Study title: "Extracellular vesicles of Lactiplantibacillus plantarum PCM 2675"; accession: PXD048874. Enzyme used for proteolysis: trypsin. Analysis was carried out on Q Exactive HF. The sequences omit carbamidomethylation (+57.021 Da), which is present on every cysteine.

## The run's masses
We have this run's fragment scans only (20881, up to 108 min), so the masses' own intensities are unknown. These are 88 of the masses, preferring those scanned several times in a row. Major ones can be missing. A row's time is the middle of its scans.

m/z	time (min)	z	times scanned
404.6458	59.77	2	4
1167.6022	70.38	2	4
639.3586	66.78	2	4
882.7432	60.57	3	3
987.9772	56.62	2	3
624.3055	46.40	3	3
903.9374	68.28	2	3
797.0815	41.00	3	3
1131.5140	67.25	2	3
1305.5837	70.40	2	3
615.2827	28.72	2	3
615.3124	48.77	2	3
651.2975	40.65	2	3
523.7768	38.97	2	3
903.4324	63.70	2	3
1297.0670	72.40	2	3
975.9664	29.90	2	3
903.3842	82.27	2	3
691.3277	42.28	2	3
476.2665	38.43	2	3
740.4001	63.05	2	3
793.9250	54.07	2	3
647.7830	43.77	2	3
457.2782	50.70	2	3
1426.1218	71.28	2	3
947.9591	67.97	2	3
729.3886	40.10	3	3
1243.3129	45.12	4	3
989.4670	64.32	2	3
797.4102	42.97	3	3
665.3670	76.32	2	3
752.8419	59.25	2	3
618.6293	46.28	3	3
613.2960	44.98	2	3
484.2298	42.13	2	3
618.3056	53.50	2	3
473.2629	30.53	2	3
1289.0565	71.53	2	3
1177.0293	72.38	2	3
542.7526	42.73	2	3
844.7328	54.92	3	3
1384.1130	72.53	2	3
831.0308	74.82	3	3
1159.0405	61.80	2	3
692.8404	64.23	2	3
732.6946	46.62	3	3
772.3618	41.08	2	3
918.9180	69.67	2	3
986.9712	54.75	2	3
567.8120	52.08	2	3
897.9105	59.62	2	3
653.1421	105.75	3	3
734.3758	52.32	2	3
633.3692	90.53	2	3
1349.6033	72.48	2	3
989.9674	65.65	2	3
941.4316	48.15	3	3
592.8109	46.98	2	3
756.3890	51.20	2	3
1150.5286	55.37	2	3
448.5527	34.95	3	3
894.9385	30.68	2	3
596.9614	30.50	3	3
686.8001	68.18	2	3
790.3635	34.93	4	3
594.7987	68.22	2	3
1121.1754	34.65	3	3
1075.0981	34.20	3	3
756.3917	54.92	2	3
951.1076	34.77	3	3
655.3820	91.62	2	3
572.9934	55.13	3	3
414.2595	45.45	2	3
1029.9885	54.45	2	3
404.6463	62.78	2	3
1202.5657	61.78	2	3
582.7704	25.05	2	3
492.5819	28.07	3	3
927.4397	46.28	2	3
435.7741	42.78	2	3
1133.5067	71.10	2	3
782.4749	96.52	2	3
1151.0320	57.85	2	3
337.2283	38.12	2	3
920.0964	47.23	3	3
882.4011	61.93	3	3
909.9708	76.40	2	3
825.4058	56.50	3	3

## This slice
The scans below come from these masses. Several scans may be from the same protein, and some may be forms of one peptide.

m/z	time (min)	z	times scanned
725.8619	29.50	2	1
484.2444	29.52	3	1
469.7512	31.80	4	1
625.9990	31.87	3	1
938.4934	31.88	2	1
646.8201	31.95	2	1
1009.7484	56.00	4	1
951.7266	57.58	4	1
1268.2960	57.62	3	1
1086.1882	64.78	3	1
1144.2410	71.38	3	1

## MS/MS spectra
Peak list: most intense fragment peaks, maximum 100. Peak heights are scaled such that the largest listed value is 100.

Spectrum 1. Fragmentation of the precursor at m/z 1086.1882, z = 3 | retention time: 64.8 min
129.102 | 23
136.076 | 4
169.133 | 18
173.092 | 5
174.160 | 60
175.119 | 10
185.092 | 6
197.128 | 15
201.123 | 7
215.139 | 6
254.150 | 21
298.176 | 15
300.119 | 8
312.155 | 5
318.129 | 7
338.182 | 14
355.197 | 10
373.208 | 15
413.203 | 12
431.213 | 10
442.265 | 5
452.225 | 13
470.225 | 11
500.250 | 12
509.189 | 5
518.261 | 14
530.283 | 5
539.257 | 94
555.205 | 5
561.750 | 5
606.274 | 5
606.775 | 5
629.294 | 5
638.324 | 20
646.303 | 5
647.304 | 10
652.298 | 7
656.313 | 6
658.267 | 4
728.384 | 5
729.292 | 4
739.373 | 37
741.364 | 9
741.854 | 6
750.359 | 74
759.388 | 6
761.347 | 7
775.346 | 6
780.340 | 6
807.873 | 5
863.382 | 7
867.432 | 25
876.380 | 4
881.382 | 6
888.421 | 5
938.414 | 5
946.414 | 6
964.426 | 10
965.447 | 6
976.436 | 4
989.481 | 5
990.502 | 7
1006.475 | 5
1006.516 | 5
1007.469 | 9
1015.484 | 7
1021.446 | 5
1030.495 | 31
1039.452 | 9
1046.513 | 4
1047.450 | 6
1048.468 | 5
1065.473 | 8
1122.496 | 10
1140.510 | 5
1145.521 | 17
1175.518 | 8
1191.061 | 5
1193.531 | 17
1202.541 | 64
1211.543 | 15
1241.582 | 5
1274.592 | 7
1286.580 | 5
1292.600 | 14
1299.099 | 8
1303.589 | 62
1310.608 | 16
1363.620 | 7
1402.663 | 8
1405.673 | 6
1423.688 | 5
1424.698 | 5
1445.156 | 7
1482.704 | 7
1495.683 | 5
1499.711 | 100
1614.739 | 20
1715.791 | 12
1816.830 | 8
Interpreted peaks: {"y1 +R": 175.119, "y2 +Y": 338.182, "y3 +N": 452.225, "y4 +S": 539.257, "y5 +V": 638.324, "y6 +T": 739.373, "y7 +Q": 867.432, "y8 +Y": 1030.495, "y9 +D": 1145.521, "y10 +G": 1202.541, "y11 +T": 1303.589, "y11^2+": 652.298, "b2 +AT": 173.092, "b4 +VT": 373.208, "b7 +YED": 780.340, "b8 +T": 881.382, "b11 +TTG": 1140.510, "b12 +A": 1211.543, "b13 +V": 1310.608, "b14 +L": 1423.688, "b3-H2O": 254.150, "b4-H2O": 355.197, "b5-H2O": 518.261, "b6-H2O": 647.304, "b8-H2O": 863.382, "b9-H2O": 964.426, "b10-H2O": 1065.473, "b11-H2O": 1122.496, "b12-H2O": 1193.531, "b13-H2O": 1292.600, "b14-H2O": 1405.673, "LT-H2O internal": 197.128, "TV internal": 201.123, "LT internal": 215.139, "DTT-H2O internal": 300.119, "DTT internal": 318.129, "LTTD internal": 431.213, "TYED internal": 509.189, "immonium Y": 136.076, "b14 iso1": 1424.698}
Leading candidate: ATVTYEDTTTGAVLTTDPITGDYQTVSNYR as its M+3 isotope 99%
Source protein: a variant or close relative of Mucus-binding protein, LPXTG-motif cell wall anchor (lp_1643, F9UP14, Lactiplantibacillus plantarum)

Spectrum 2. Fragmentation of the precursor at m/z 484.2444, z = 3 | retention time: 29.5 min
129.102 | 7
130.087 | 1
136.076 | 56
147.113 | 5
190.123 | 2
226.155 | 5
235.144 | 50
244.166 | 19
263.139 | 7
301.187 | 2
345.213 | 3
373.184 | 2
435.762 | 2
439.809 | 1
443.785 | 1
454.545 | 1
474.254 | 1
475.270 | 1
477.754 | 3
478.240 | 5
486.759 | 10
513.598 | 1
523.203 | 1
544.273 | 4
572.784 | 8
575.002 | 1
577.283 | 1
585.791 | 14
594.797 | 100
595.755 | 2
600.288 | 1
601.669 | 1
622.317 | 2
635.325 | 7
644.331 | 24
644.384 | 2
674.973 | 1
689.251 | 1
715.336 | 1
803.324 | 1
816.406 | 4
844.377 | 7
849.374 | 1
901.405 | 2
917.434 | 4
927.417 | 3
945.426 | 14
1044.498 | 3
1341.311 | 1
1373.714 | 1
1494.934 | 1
Interpreted peaks: {"y1 +K": 147.113, "y2 +P": 244.166, "y3 +T": 345.213, "y4 +E": 474.254, "y8": 816.406, "y9^2+ +R": 486.759, "y10^2+ +D": 544.273, "y11^2+ +T": 594.797, "y12^2+ +V": 644.331, "b2 +YV": 263.139, "y1-H2O": 129.102, "y1-NH3": 130.087, "y2-H2O": 226.155, "y9-H2O^2+": 477.754, "y11-H2O^2+": 585.791, "b6-NH3": 715.336, "a2": 235.144, "precursor-H2O^3+": 478.240, "TDR internal": 373.184, "immonium Y": 136.076}
Leading candidate: YVTDRPSTGETPK 99%
Source protein: a variant or close relative of Mucus-binding protein, LPXTG-motif cell wall anchor (lp_1643, F9UP14, Lactiplantibacillus plantarum)

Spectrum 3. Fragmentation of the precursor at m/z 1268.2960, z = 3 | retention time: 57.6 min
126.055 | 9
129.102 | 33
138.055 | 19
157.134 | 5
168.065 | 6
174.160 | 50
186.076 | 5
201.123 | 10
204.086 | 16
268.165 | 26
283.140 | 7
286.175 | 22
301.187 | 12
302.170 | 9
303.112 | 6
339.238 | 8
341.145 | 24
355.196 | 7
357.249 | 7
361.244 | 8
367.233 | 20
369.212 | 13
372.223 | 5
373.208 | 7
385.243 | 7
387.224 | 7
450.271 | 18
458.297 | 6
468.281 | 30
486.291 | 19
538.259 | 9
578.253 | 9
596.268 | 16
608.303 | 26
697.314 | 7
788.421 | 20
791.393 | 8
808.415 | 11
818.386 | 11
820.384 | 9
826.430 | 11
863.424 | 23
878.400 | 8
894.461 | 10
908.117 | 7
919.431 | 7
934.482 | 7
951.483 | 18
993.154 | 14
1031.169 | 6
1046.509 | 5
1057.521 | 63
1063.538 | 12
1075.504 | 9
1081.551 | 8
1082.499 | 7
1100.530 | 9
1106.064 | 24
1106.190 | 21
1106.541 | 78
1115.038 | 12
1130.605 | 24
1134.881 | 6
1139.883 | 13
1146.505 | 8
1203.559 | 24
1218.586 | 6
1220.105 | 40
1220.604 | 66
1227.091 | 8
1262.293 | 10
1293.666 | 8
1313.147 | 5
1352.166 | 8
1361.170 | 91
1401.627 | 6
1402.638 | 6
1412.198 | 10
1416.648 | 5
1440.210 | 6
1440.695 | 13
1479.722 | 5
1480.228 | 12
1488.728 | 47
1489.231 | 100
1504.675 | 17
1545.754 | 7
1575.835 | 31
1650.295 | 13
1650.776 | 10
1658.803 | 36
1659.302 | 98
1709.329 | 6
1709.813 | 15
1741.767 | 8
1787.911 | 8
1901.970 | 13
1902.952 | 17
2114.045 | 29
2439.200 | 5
Interpreted peaks: {"y3 +LTK": 361.244, "y9": 934.482, "y11 +PV": 1130.605, "y12 +Y": 1293.666, "y15 +GPK": 1575.835, "y15^2+": 788.421, "y17 +PD": 1787.911, "y17^2+": 894.461, "y18 +N": 1901.970, "y18^2+": 951.483, "y20 +PD": 2114.045, "y20^2+": 1057.521, "y21^2+ +D": 1115.038, "y23 +PI": 2439.200, "y23^2+": 1220.105, "y26^2+ +PGQ": 1361.170, "y28^2+ +GT": 1440.210, "y29^2+ +P": 1488.728, "y30^2+ +N": 1545.754, "y32^2+ +PE": 1658.803, "y33^2+ +T": 1709.329, "b3 +LAT": 286.175, "b4 +V": 385.243, "b5 +T": 486.291, "b8 +PEN": 826.430, "b11 +PGT": 1081.551, "y1-H2O": 129.102, "y26-H2O^2+": 1352.166, "y29-H2O^2+": 1479.722, "y29-NH3^2+": 1480.228, "y32-NH3^2+": 1650.295, "b3-H2O": 268.165, "b4-H2O": 367.233, "b5-H2O": 468.281, "b8-H2O": 808.415, "b11-H2O": 1063.538, "a2": 157.134, "a4": 357.249, "a5": 458.297, "precursor-NH3^3+": 1262.293, "TV internal": 201.123, "PGQ internal": 283.140, "TVT internal": 302.170, "PEN internal": 341.145, "PVGT internal": 355.196, "ATVT internal": 373.208, "PGTPGQ internal": 538.259, "PENPGT internal": 596.268, "PGQPID internal": 608.303, "y23^2+ iso1": 1220.604, "y29^2+ iso1": 1489.231, "y32^2+ iso1": 1659.302}
Leading candidate: LATVTPENPGTPGQPIDPDNPDGPKYPVGTTAQDLTK as its M+1 isotope 90%
Source protein: a variant or close relative of Mucus-binding protein, LPXTG-motif cell wall anchor (lp_1643, F9UP14, Lactiplantibacillus plantarum)

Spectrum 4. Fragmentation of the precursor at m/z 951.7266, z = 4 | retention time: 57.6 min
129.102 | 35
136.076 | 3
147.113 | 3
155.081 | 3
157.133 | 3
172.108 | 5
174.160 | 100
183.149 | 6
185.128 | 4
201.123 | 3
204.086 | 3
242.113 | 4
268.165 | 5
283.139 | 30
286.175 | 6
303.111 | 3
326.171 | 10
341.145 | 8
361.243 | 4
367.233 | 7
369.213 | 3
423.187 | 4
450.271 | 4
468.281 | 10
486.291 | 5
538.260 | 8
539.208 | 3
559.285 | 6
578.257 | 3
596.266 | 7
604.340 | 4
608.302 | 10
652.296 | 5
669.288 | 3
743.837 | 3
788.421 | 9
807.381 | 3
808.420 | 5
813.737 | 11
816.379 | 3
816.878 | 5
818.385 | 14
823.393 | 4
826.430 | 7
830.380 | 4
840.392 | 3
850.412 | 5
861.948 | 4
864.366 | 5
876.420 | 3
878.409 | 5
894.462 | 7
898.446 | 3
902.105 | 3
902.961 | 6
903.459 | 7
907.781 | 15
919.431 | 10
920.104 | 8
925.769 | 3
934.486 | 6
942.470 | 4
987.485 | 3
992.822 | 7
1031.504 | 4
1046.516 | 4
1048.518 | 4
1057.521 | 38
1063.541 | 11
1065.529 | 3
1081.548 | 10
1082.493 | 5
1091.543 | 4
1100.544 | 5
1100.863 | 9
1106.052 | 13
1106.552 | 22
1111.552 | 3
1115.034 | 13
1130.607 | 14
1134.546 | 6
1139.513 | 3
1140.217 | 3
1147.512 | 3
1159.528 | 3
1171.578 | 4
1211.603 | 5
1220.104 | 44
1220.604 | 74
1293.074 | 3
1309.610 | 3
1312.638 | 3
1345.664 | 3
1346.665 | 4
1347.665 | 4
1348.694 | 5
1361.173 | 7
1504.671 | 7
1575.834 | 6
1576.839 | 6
Interpreted peaks: {"y1 +K": 147.113, "y3 +LT": 361.243, "y9": 934.486, "y11 +PV": 1130.607, "y15": 1575.834, "y15^2+": 788.421, "y17^2+ +PD": 894.462, "y20^2+ +PDN": 1057.521, "y21^2+ +D": 1115.034, "y22^2+ +I": 1171.578, "y23^2+ +P": 1220.104, "y23^3+": 813.737, "y25^2+ +GQ": 1312.638, "y26^2+ +P": 1361.173, "y26^3+": 907.781, "y29^3+ +PGT": 992.822, "b2 +LA": 185.128, "b3 +T": 286.175, "b5 +VT": 486.291, "b8 +PEN": 826.430, "b11 +PGT": 1081.548, "y1-H2O": 129.102, "y18-H2O^2+": 942.470, "y20-H2O^2+": 1048.518, "b3-H2O": 268.165, "b4-H2O": 367.233, "b5-H2O": 468.281, "b8-H2O": 808.420, "b11-H2O": 1063.541, "b14-H2O": 1345.664, "b14-NH3": 1346.665, "a2": 157.133, "PGQ internal": 283.139, "PID internal": 326.171, "PEN internal": 341.145, "PGTPGQ internal": 538.260, "PDNPD internal": 539.208, "PENPGT internal": 596.266, "PGQPID internal": 608.302, "PIDPDN internal": 652.296, "immonium Y": 136.076, "y23^2+ iso1": 1220.604, "b14-NH3 iso1": 1347.665, "y15 iso1": 1576.839}
Leading candidate: LATVTPENPGTPGQPIDPDNPDGPKYPVGTTAQDLTK as its M+2 isotope 90%
Source protein: a variant or close relative of Mucus-binding protein, LPXTG-motif cell wall anchor (lp_1643, F9UP14, Lactiplantibacillus plantarum)

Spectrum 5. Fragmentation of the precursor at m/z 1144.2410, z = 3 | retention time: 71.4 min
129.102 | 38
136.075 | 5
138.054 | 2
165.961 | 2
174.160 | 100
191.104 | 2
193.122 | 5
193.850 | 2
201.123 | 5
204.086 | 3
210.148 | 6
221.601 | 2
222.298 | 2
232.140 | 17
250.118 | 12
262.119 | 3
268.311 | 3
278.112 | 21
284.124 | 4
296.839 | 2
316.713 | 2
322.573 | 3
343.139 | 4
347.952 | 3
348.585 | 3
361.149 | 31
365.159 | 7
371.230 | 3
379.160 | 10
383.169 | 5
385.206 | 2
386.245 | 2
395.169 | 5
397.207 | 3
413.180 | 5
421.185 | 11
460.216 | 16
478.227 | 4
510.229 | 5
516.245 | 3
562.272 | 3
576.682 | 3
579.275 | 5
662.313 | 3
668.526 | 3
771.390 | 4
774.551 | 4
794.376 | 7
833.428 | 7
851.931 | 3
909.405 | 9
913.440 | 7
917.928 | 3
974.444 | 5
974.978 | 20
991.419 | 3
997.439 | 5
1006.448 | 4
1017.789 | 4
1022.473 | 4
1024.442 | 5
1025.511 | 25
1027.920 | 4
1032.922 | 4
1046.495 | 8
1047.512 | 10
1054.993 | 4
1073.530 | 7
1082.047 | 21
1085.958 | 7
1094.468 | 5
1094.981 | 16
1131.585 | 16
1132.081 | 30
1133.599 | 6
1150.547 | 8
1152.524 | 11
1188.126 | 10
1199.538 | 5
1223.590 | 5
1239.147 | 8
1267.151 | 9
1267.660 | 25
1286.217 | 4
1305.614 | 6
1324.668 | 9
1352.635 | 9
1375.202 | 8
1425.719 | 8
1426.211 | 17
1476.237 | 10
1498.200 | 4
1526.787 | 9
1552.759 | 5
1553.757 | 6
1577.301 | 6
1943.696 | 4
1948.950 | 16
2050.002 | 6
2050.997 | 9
Interpreted peaks: {"y2 +GR": 232.140, "y4 +YD": 510.229, "y7 +NAV": 794.376, "y8 +D": 909.405, "y9 +D": 1024.442, "y10 +K": 1152.524, "y12 +TV": 1352.635, "y14 +TV": 1552.759, "y15^2+ +L": 833.428, "y18 +PAD": 1948.950, "y18^2+": 974.978, "y19 +T": 2050.002, "y19^2+": 1025.511, "y20^2+ +I": 1082.047, "y21^2+ +V": 1131.585, "y22^2+ +L": 1188.126, "y24^2+ +GT": 1267.151, "y25^2+ +D": 1324.668, "y27^2+ +TT": 1425.719, "y28^2+ +T": 1476.237, "b2 +NY": 278.112, "b3 +T": 379.160, "b4 +V": 478.227, "b5 +T": 579.275, "b26^2+": 1375.202, "y20-NH3^2+": 1073.530, "b3-H2O": 361.149, "b4-H2O": 460.216, "b6-H2O": 662.313, "a2": 250.118, "TV internal": 201.123, "PAD internal": 284.124, "GTLV internal": 371.230, "PADL internal": 397.207, "immonium Y": 136.075, "y21^2+ iso1": 1132.081, "y24^2+ iso1": 1267.660, "y27^2+ iso1": 1426.211, "y14 iso1": 1553.757, "y19 iso1": 2050.997}
Leading candidate: NYTVTTTDGTLVITPADLTVTVKDDNAVYDGR as its M+2 isotope 99%
Source protein: a variant or close relative of Mucus-binding protein, LPXTG-motif cell wall anchor (lp_1643, F9UP14, Lactiplantibacillus plantarum)

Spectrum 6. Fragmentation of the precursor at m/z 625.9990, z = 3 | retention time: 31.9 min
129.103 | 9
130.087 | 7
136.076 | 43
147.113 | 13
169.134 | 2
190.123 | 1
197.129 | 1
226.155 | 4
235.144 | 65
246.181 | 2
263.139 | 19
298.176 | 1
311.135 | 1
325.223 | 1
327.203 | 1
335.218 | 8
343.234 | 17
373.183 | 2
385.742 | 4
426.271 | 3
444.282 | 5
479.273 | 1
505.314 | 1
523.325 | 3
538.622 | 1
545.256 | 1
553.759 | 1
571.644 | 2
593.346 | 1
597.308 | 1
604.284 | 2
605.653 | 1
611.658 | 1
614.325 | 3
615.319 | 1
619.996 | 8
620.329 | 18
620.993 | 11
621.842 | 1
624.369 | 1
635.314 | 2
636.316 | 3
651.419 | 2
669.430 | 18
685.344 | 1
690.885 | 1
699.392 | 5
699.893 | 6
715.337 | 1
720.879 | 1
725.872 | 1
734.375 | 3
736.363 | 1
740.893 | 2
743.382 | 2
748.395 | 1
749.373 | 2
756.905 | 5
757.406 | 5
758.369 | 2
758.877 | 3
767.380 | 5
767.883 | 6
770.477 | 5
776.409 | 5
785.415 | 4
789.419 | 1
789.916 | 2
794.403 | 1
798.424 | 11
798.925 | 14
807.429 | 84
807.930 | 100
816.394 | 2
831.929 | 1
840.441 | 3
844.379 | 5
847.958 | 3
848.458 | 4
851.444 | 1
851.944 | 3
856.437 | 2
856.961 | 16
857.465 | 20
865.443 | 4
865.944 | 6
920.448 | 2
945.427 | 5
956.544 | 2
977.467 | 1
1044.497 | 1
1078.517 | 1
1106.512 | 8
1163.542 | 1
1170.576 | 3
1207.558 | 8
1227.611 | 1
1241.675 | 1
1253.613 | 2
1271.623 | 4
Compared with scan 2, the neutral mass is about 425.26 Da heavier. The peaks in common include scan 2's b2 and y1. Moved by the same mass, divided by the ion's charge: that scan's y2 to 669.430 (y6 here), y3 to 770.477 (y7 here), y8 to 1241.675 (y12 here), y9^2+ to 699.392 (y13^2+ here), y10^2+ to 756.905 (y14^2+ here).
Interpreted peaks: {"y1 +K": 147.113, "y2 +V": 246.181, "y3 +P": 343.234, "y4 +T": 444.282, "y6 +PK": 669.430, "y6^2+": 335.218, "y7 +T": 770.477, "y7^2+": 385.742, "y9 +GE": 956.544, "y12 +PST": 1241.675, "y13^2+ +R": 699.392, "y14^2+ +D": 756.905, "y15^2+ +T": 807.429, "y15^3+": 538.622, "y16^2+ +V": 856.961, "y16^3+": 571.644, "b2 +YV": 263.139, "b5 +TDR": 635.314, "b8 +PST": 920.448, "b9 +G": 977.467, "b10 +E": 1106.512, "b10^2+": 553.759, "b11 +T": 1207.558, "b11^2+": 604.284, "b14^2+ +PKT": 767.380, "b16^2+ +PV": 865.443, "y1-H2O": 129.103, "y1-NH3": 130.087, "y3-H2O": 325.223, "y4-H2O": 426.271, "y6-H2O": 651.419, "y13-NH3^2+": 690.885, "y14-NH3^2+": 748.395, "y15-H2O^2+": 798.424, "y16-H2O^2+": 847.958, "b6-NH3": 715.337, "b14-H2O^2+": 758.369, "b16-H2O^2+": 856.437, "a2": 235.144, "a10": 1078.517, "precursor-H2O^3+": 619.996, "precursor-NH3^3+": 620.329, "PV-CO internal": 169.134, "PV internal": 197.129, "PK internal": 226.155, "TPV internal": 298.176, "TPK internal": 327.203, "TDR internal": 373.183, "PKTPV internal": 523.325, "immonium Y": 136.076, "y13^2+ iso1": 699.893, "y14^2+ iso1": 757.406, "b14-H2O^2+ iso1": 758.877, "b14^2+ iso1": 767.883, "y15-H2O^2+ iso1": 798.925, "y15^2+ iso1": 807.930, "y16-H2O^2+ iso1": 848.458, "y16^2+ iso1": 857.465, "b16^2+ iso1": 865.944}
Leading candidate: YVTDRPSTGETPKTPVK 99%
Source protein: a variant or close relative of Mucus-binding protein, LPXTG-motif cell wall anchor (lp_1643, F9UP14, Lactiplantibacillus plantarum)

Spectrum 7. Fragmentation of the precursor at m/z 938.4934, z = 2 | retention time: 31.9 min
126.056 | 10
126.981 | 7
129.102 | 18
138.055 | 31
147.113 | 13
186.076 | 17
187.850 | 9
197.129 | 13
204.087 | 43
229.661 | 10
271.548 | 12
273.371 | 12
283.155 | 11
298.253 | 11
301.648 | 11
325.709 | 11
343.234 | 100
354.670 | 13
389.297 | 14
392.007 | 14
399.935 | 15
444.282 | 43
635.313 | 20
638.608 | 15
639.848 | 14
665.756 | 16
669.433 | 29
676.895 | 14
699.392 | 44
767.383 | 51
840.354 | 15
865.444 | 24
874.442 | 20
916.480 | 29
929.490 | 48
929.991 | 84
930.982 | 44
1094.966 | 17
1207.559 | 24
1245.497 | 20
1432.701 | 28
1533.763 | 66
The same neutral mass as scan 6, in a different charge state and at about the same time. Shared peaks include scan 6's b11, b14^2+, b16^2+, y1, y3, y4, y6 and y13^2+.
Interpreted peaks: {"y1 +K": 147.113, "y3 +PV": 343.234, "y4 +T": 444.282, "y6 +PK": 669.433, "y13^2+": 699.392, "b5": 635.313, "b11": 1207.559, "b13 +PK": 1432.701, "b14 +T": 1533.763, "b14^2+": 767.383, "b16^2+ +PV": 865.444, "y1-H2O": 129.102, "precursor-H2O^2+": 929.490, "precursor-NH3^2+": 929.991, "PV internal": 197.129}
Leading candidate: YVTDRPSTGETPKTPVK 90%
Source protein: a variant or close relative of Mucus-binding protein, LPXTG-motif cell wall anchor (lp_1643, F9UP14, Lactiplantibacillus plantarum)

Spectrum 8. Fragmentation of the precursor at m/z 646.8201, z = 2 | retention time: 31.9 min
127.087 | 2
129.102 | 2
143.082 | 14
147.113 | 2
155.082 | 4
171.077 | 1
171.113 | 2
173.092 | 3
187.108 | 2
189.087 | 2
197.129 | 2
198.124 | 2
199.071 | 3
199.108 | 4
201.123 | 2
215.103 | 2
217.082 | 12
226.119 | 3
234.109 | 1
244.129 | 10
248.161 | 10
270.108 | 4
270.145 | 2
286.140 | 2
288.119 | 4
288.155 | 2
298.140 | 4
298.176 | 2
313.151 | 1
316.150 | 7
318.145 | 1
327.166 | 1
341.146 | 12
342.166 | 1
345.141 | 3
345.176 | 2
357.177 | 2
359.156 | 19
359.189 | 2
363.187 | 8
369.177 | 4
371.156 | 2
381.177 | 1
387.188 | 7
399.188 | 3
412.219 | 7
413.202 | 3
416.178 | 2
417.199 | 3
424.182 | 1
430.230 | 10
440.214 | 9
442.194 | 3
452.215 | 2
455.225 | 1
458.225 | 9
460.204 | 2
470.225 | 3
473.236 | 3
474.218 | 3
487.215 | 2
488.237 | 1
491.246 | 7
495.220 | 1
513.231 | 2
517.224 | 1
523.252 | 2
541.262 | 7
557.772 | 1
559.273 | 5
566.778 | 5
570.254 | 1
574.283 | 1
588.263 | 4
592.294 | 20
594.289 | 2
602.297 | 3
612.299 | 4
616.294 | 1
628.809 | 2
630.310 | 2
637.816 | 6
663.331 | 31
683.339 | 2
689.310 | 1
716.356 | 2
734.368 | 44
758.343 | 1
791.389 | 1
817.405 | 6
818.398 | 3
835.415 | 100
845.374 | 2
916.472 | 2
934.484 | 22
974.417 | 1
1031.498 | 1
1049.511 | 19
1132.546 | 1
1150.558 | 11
Interpreted peaks: {"y1 +K": 147.113, "y2 +T": 248.161, "y3 +D": 363.187, "y4 +Q": 491.246, "y5 +T": 592.294, "y6 +A": 663.331, "y7 +A": 734.368, "y8 +T": 835.415, "y9 +V": 934.484, "y10 +D": 1049.511, "y11 +T": 1150.558, "b2 +AA": 143.082, "b3 +T": 244.129, "b4 +D": 359.156, "b5 +V": 458.225, "b6 +T": 559.273, "b7 +A": 630.310, "y1-H2O": 129.102, "y3-H2O": 345.176, "y4-H2O": 473.236, "y4-NH3": 474.218, "y5-H2O": 574.283, "y7-H2O": 716.356, "y8-H2O": 817.405, "y9-H2O": 916.472, "y10-H2O": 1031.498, "y11-H2O": 1132.546, "y11-H2O^2+": 566.778, "y12-H2O^2+": 602.297, "b3-H2O": 226.119, "b4-H2O": 341.146, "b5-H2O": 440.214, "b6-H2O": 541.262, "b7-H2O": 612.299, "b8-H2O": 683.339, "a5": 430.230, "precursor-H2O^2+": 637.816, "AT-H2O internal": 155.082, "AT internal": 173.092, "DV-CO internal": 187.108, "TD-CO internal": 189.087, "TD-H2O internal": 199.071, "VT internal": 201.123, "DV internal": 215.103, "TD internal": 217.082, "ATD-H2O internal": 270.108, "ATD internal": 288.119, "TDV-H2O internal": 298.140, "TDV internal": 316.150, "TQD internal": 345.141, "ATDV internal": 387.188, "ATQD internal": 416.178, "TDVT internal": 417.199}
Leading candidate: AATDVTAATQDTK 99%
Source protein: Mucus-binding protein, LPXTG-motif cell wall anchor (lp_1643, F9UP14, Lactiplantibacillus plantarum)

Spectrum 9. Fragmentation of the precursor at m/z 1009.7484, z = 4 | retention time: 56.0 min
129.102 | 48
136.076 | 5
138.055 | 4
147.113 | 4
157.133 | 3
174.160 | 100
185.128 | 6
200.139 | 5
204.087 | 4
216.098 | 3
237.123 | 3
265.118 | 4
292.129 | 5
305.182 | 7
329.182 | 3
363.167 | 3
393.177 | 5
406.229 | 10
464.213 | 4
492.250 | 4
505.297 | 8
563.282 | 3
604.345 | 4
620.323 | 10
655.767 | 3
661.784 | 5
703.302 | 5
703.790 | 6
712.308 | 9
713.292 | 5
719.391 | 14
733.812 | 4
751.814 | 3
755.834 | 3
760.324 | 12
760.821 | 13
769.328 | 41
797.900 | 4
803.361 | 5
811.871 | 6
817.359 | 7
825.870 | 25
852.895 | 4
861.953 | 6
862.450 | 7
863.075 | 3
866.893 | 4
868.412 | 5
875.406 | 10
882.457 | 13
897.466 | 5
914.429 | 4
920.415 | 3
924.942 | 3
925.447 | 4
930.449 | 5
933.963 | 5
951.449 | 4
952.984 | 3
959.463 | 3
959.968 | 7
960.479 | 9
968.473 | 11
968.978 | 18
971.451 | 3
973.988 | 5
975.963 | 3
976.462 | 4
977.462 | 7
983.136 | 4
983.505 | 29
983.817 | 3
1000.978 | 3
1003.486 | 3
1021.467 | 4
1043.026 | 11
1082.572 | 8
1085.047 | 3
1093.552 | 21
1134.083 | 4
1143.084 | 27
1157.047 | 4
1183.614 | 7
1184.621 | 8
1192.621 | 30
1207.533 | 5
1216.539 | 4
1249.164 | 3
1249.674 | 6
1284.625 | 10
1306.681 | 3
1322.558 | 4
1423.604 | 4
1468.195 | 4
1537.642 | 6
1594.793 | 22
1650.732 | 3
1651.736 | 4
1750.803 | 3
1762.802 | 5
Interpreted peaks: {"y1 +K": 147.113, "y3 +TG": 305.182, "y4 +T": 406.229, "y5 +V": 505.297, "y6 +D": 620.323, "y7 +V": 719.391, "y8 +Y": 882.457, "y9 +T": 983.505, "y9^2+": 492.250, "y10 +V": 1082.572, "y11 +T": 1183.614, "y15": 1594.793, "y15^2+": 797.900, "y16^2+ +K": 861.953, "y17^2+ +A": 897.466, "y19^2+ +YQ": 1043.026, "y20^2+ +T": 1093.552, "y21^2+ +V": 1143.084, "y22^2+ +V": 1192.621, "y23^2+ +I": 1249.164, "b2 +IA": 185.128, "b10": 1021.467, "b12 +DA": 1207.533, "b13 +D": 1322.558, "b13^2+": 661.784, "b14 +T": 1423.604, "b14^2+": 712.308, "b15 +N": 1537.642, "b15^2+": 769.328, "b16 +I": 1650.732, "b16^2+": 825.870, "b17^2+ +V": 875.406, "b18^2+ +V": 924.942, "y1-H2O": 129.102, "y18-NH3^2+": 952.984, "y20-NH3^2+": 1085.047, "y21-H2O^2+": 1134.083, "b14-H2O^2+": 703.302, "b14-NH3^2+": 703.790, "b15-H2O^2+": 760.324, "b15-NH3^2+": 760.821, "b16-NH3^2+": 817.359, "b17-NH3^2+": 866.893, "b28-NH3^2+": 1468.195, "a2": 157.133, "AK internal": 200.139, "TN internal": 216.098, "TY-CO internal": 237.123, "TY internal": 265.118, "YQ internal": 292.129, "TNI internal": 329.182, "YQA internal": 363.167, "TYQ internal": 393.177, "TYQA internal": 464.213, "immonium Y": 136.076, "y16^2+ iso1": 862.450, "b18^2+ iso1": 925.447, "y11 iso1": 1184.621, "y23^2+ iso1": 1249.674, "b16 iso1": 1651.736}
Leading candidate: IAGNDEVHNADADTNIVVTYQAKPENATVTYVDVTTGK as its M+2 isotope 99%
Source protein: a variant or close relative of Mucus-binding protein, LPXTG-motif cell wall anchor (lp_1643, F9UP14, Lactiplantibacillus plantarum)

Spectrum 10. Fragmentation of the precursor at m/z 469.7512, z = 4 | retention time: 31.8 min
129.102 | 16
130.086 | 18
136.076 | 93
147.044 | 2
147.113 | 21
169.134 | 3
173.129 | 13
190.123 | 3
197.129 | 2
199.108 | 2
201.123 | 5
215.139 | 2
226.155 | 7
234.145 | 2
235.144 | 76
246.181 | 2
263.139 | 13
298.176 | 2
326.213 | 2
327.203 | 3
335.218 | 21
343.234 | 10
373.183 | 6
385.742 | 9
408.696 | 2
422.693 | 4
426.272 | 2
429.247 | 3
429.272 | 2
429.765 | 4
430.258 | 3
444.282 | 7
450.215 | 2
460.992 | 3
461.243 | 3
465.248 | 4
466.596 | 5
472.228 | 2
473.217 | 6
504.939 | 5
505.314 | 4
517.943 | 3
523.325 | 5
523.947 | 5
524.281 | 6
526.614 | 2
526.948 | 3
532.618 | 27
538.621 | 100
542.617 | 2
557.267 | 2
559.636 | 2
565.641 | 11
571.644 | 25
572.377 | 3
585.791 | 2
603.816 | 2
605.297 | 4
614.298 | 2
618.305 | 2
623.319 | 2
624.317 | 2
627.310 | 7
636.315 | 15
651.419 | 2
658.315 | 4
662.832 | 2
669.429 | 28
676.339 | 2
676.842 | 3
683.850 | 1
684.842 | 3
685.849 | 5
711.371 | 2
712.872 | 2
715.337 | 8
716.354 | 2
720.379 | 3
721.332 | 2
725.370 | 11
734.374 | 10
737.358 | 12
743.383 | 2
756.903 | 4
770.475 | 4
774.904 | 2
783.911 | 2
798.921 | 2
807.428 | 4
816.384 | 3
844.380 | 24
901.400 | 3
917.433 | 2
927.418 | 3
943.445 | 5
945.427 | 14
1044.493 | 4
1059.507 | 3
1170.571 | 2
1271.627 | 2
The same neutral mass as scan 6, in a different charge state and at about the same time. Recurring here: scan 6's y6, y6^2+, y7, y7^2+, y14^2+, y15^2+, y15^3+ and y16^3+.
Interpreted peaks: {"y1 +K": 147.113, "y2 +V": 246.181, "y3 +P": 343.234, "y4 +T": 444.282, "y5 +K": 572.377, "y6 +P": 669.429, "y6^2+": 335.218, "y7 +T": 770.475, "y7^2+": 385.742, "y13^3+": 466.596, "y14^2+ +D": 756.903, "y14^3+": 504.939, "y15^2+ +T": 807.428, "y15^3+": 538.621, "y16^3+ +V": 571.644, "b2 +YV": 263.139, "y1-H2O": 129.102, "y1-NH3": 130.086, "y4-H2O": 426.272, "y6-H2O": 651.419, "y15-NH3^2+": 798.921, "b6-NH3": 715.337, "a2": 235.144, "precursor-H2O^4+": 465.248, "PV-CO internal": 169.134, "VT-CO internal": 173.129, "PV internal": 197.129, "TP internal": 199.108, "VT internal": 201.123, "PK internal": 226.155, "TPV internal": 298.176, "TPK internal": 327.203, "TDR internal": 373.183, "PKTPV internal": 523.325, "immonium Y": 136.076}
Leading candidate: YVTDRPSTGETPKTPVK 99%
Source protein: a variant or close relative of Mucus-binding protein, LPXTG-motif cell wall anchor (lp_1643, F9UP14, Lactiplantibacillus plantarum)

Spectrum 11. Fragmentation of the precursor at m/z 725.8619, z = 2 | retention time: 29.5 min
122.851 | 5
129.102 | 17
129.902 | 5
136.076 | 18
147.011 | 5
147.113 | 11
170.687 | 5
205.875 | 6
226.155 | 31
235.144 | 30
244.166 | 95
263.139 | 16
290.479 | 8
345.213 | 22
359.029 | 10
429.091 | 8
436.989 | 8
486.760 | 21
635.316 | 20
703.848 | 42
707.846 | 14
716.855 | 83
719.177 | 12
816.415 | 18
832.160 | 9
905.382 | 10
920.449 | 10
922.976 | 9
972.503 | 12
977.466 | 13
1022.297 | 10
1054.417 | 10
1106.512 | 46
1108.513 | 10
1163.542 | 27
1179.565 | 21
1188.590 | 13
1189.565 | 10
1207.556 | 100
Same neutral mass as scan 2, at another charge and at about the same time. The peaks in common include that scan's b2, y1, y2, y3, y8 and y9^2+.
Interpreted peaks: {"y1 +K": 147.113, "y2 +P": 244.166, "y3 +T": 345.213, "y8": 816.415, "y9 +R": 972.503, "y9^2+": 486.760, "y11 +TD": 1188.590, "b2 +YV": 263.139, "b5 +TDR": 635.316, "b8 +PST": 920.449, "b9 +G": 977.466, "b10 +E": 1106.512, "b11 +T": 1207.556, "y1-H2O": 129.102, "y2-H2O": 226.155, "a2": 235.144, "a11": 1179.565, "precursor-H2O^2+": 716.855, "immonium Y": 136.076}
Leading candidate: YVTDRPSTGETPK 99%
Source protein: a variant or close relative of Mucus-binding protein, LPXTG-motif cell wall anchor (lp_1643, F9UP14, Lactiplantibacillus plantarum)

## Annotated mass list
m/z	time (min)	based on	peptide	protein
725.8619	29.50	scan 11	YVTDRPSTGETPK	a variant or close relative of Mucus-binding protein, LPXTG-motif cell wall anchor (F9UP14)
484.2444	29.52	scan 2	YVTDRPSTGETPK	a variant or close relative of Mucus-binding protein, LPXTG-motif cell wall anchor (F9UP14)
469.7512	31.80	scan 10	YVTDRPSTGETPKTPVK	a variant or close relative of Mucus-binding protein, LPXTG-motif cell wall anchor (F9UP14)
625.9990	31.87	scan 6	YVTDRPSTGETPKTPVK	a variant or close relative of Mucus-binding protein, LPXTG-motif cell wall anchor (F9UP14)
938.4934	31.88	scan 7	YVTDRPSTGETPKTPVK	a variant or close relative of Mucus-binding protein, LPXTG-motif cell wall anchor (F9UP14)
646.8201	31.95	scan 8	AATDVTAATQDTK	Mucus-binding protein, LPXTG-motif cell wall anchor (F9UP14)
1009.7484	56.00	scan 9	IAGNDEVHNADADTNIVVTYQAKPENATVTYVDVTTGK as its M+2 isotope	a variant or close relative of Mucus-binding protein, LPXTG-motif cell wall anchor (F9UP14)
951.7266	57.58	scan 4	LATVTPENPGTPGQPIDPDNPDGPKYPVGTTAQDLTK as its M+2 isotope	a variant or close relative of Mucus-binding protein, LPXTG-motif cell wall anchor (F9UP14)
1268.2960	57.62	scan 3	LATVTPENPGTPGQPIDPDNPDGPKYPVGTTAQDLTK as its M+1 isotope	a variant or close relative of Mucus-binding protein, LPXTG-motif cell wall anchor (F9UP14)
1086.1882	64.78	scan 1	ATVTYEDTTTGAVLTTDPITGDYQTVSNYR as its M+3 isotope	a variant or close relative of Mucus-binding protein, LPXTG-motif cell wall anchor (F9UP14)
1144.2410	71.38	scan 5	NYTVTTTDGTLVITPADLTVTVKDDNAVYDGR as its M+2 isotope	a variant or close relative of Mucus-binding protein, LPXTG-motif cell wall anchor (F9UP14)

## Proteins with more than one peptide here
- Scans 1, 2, 3, 4, 5, 6, 7, 8, 9, 10 and 11: 7 peptides of Mucus-binding protein, LPXTG-motif cell wall anchor (lp_1643, F9UP14, Lactiplantibacillus plantarum) or of its close relatives.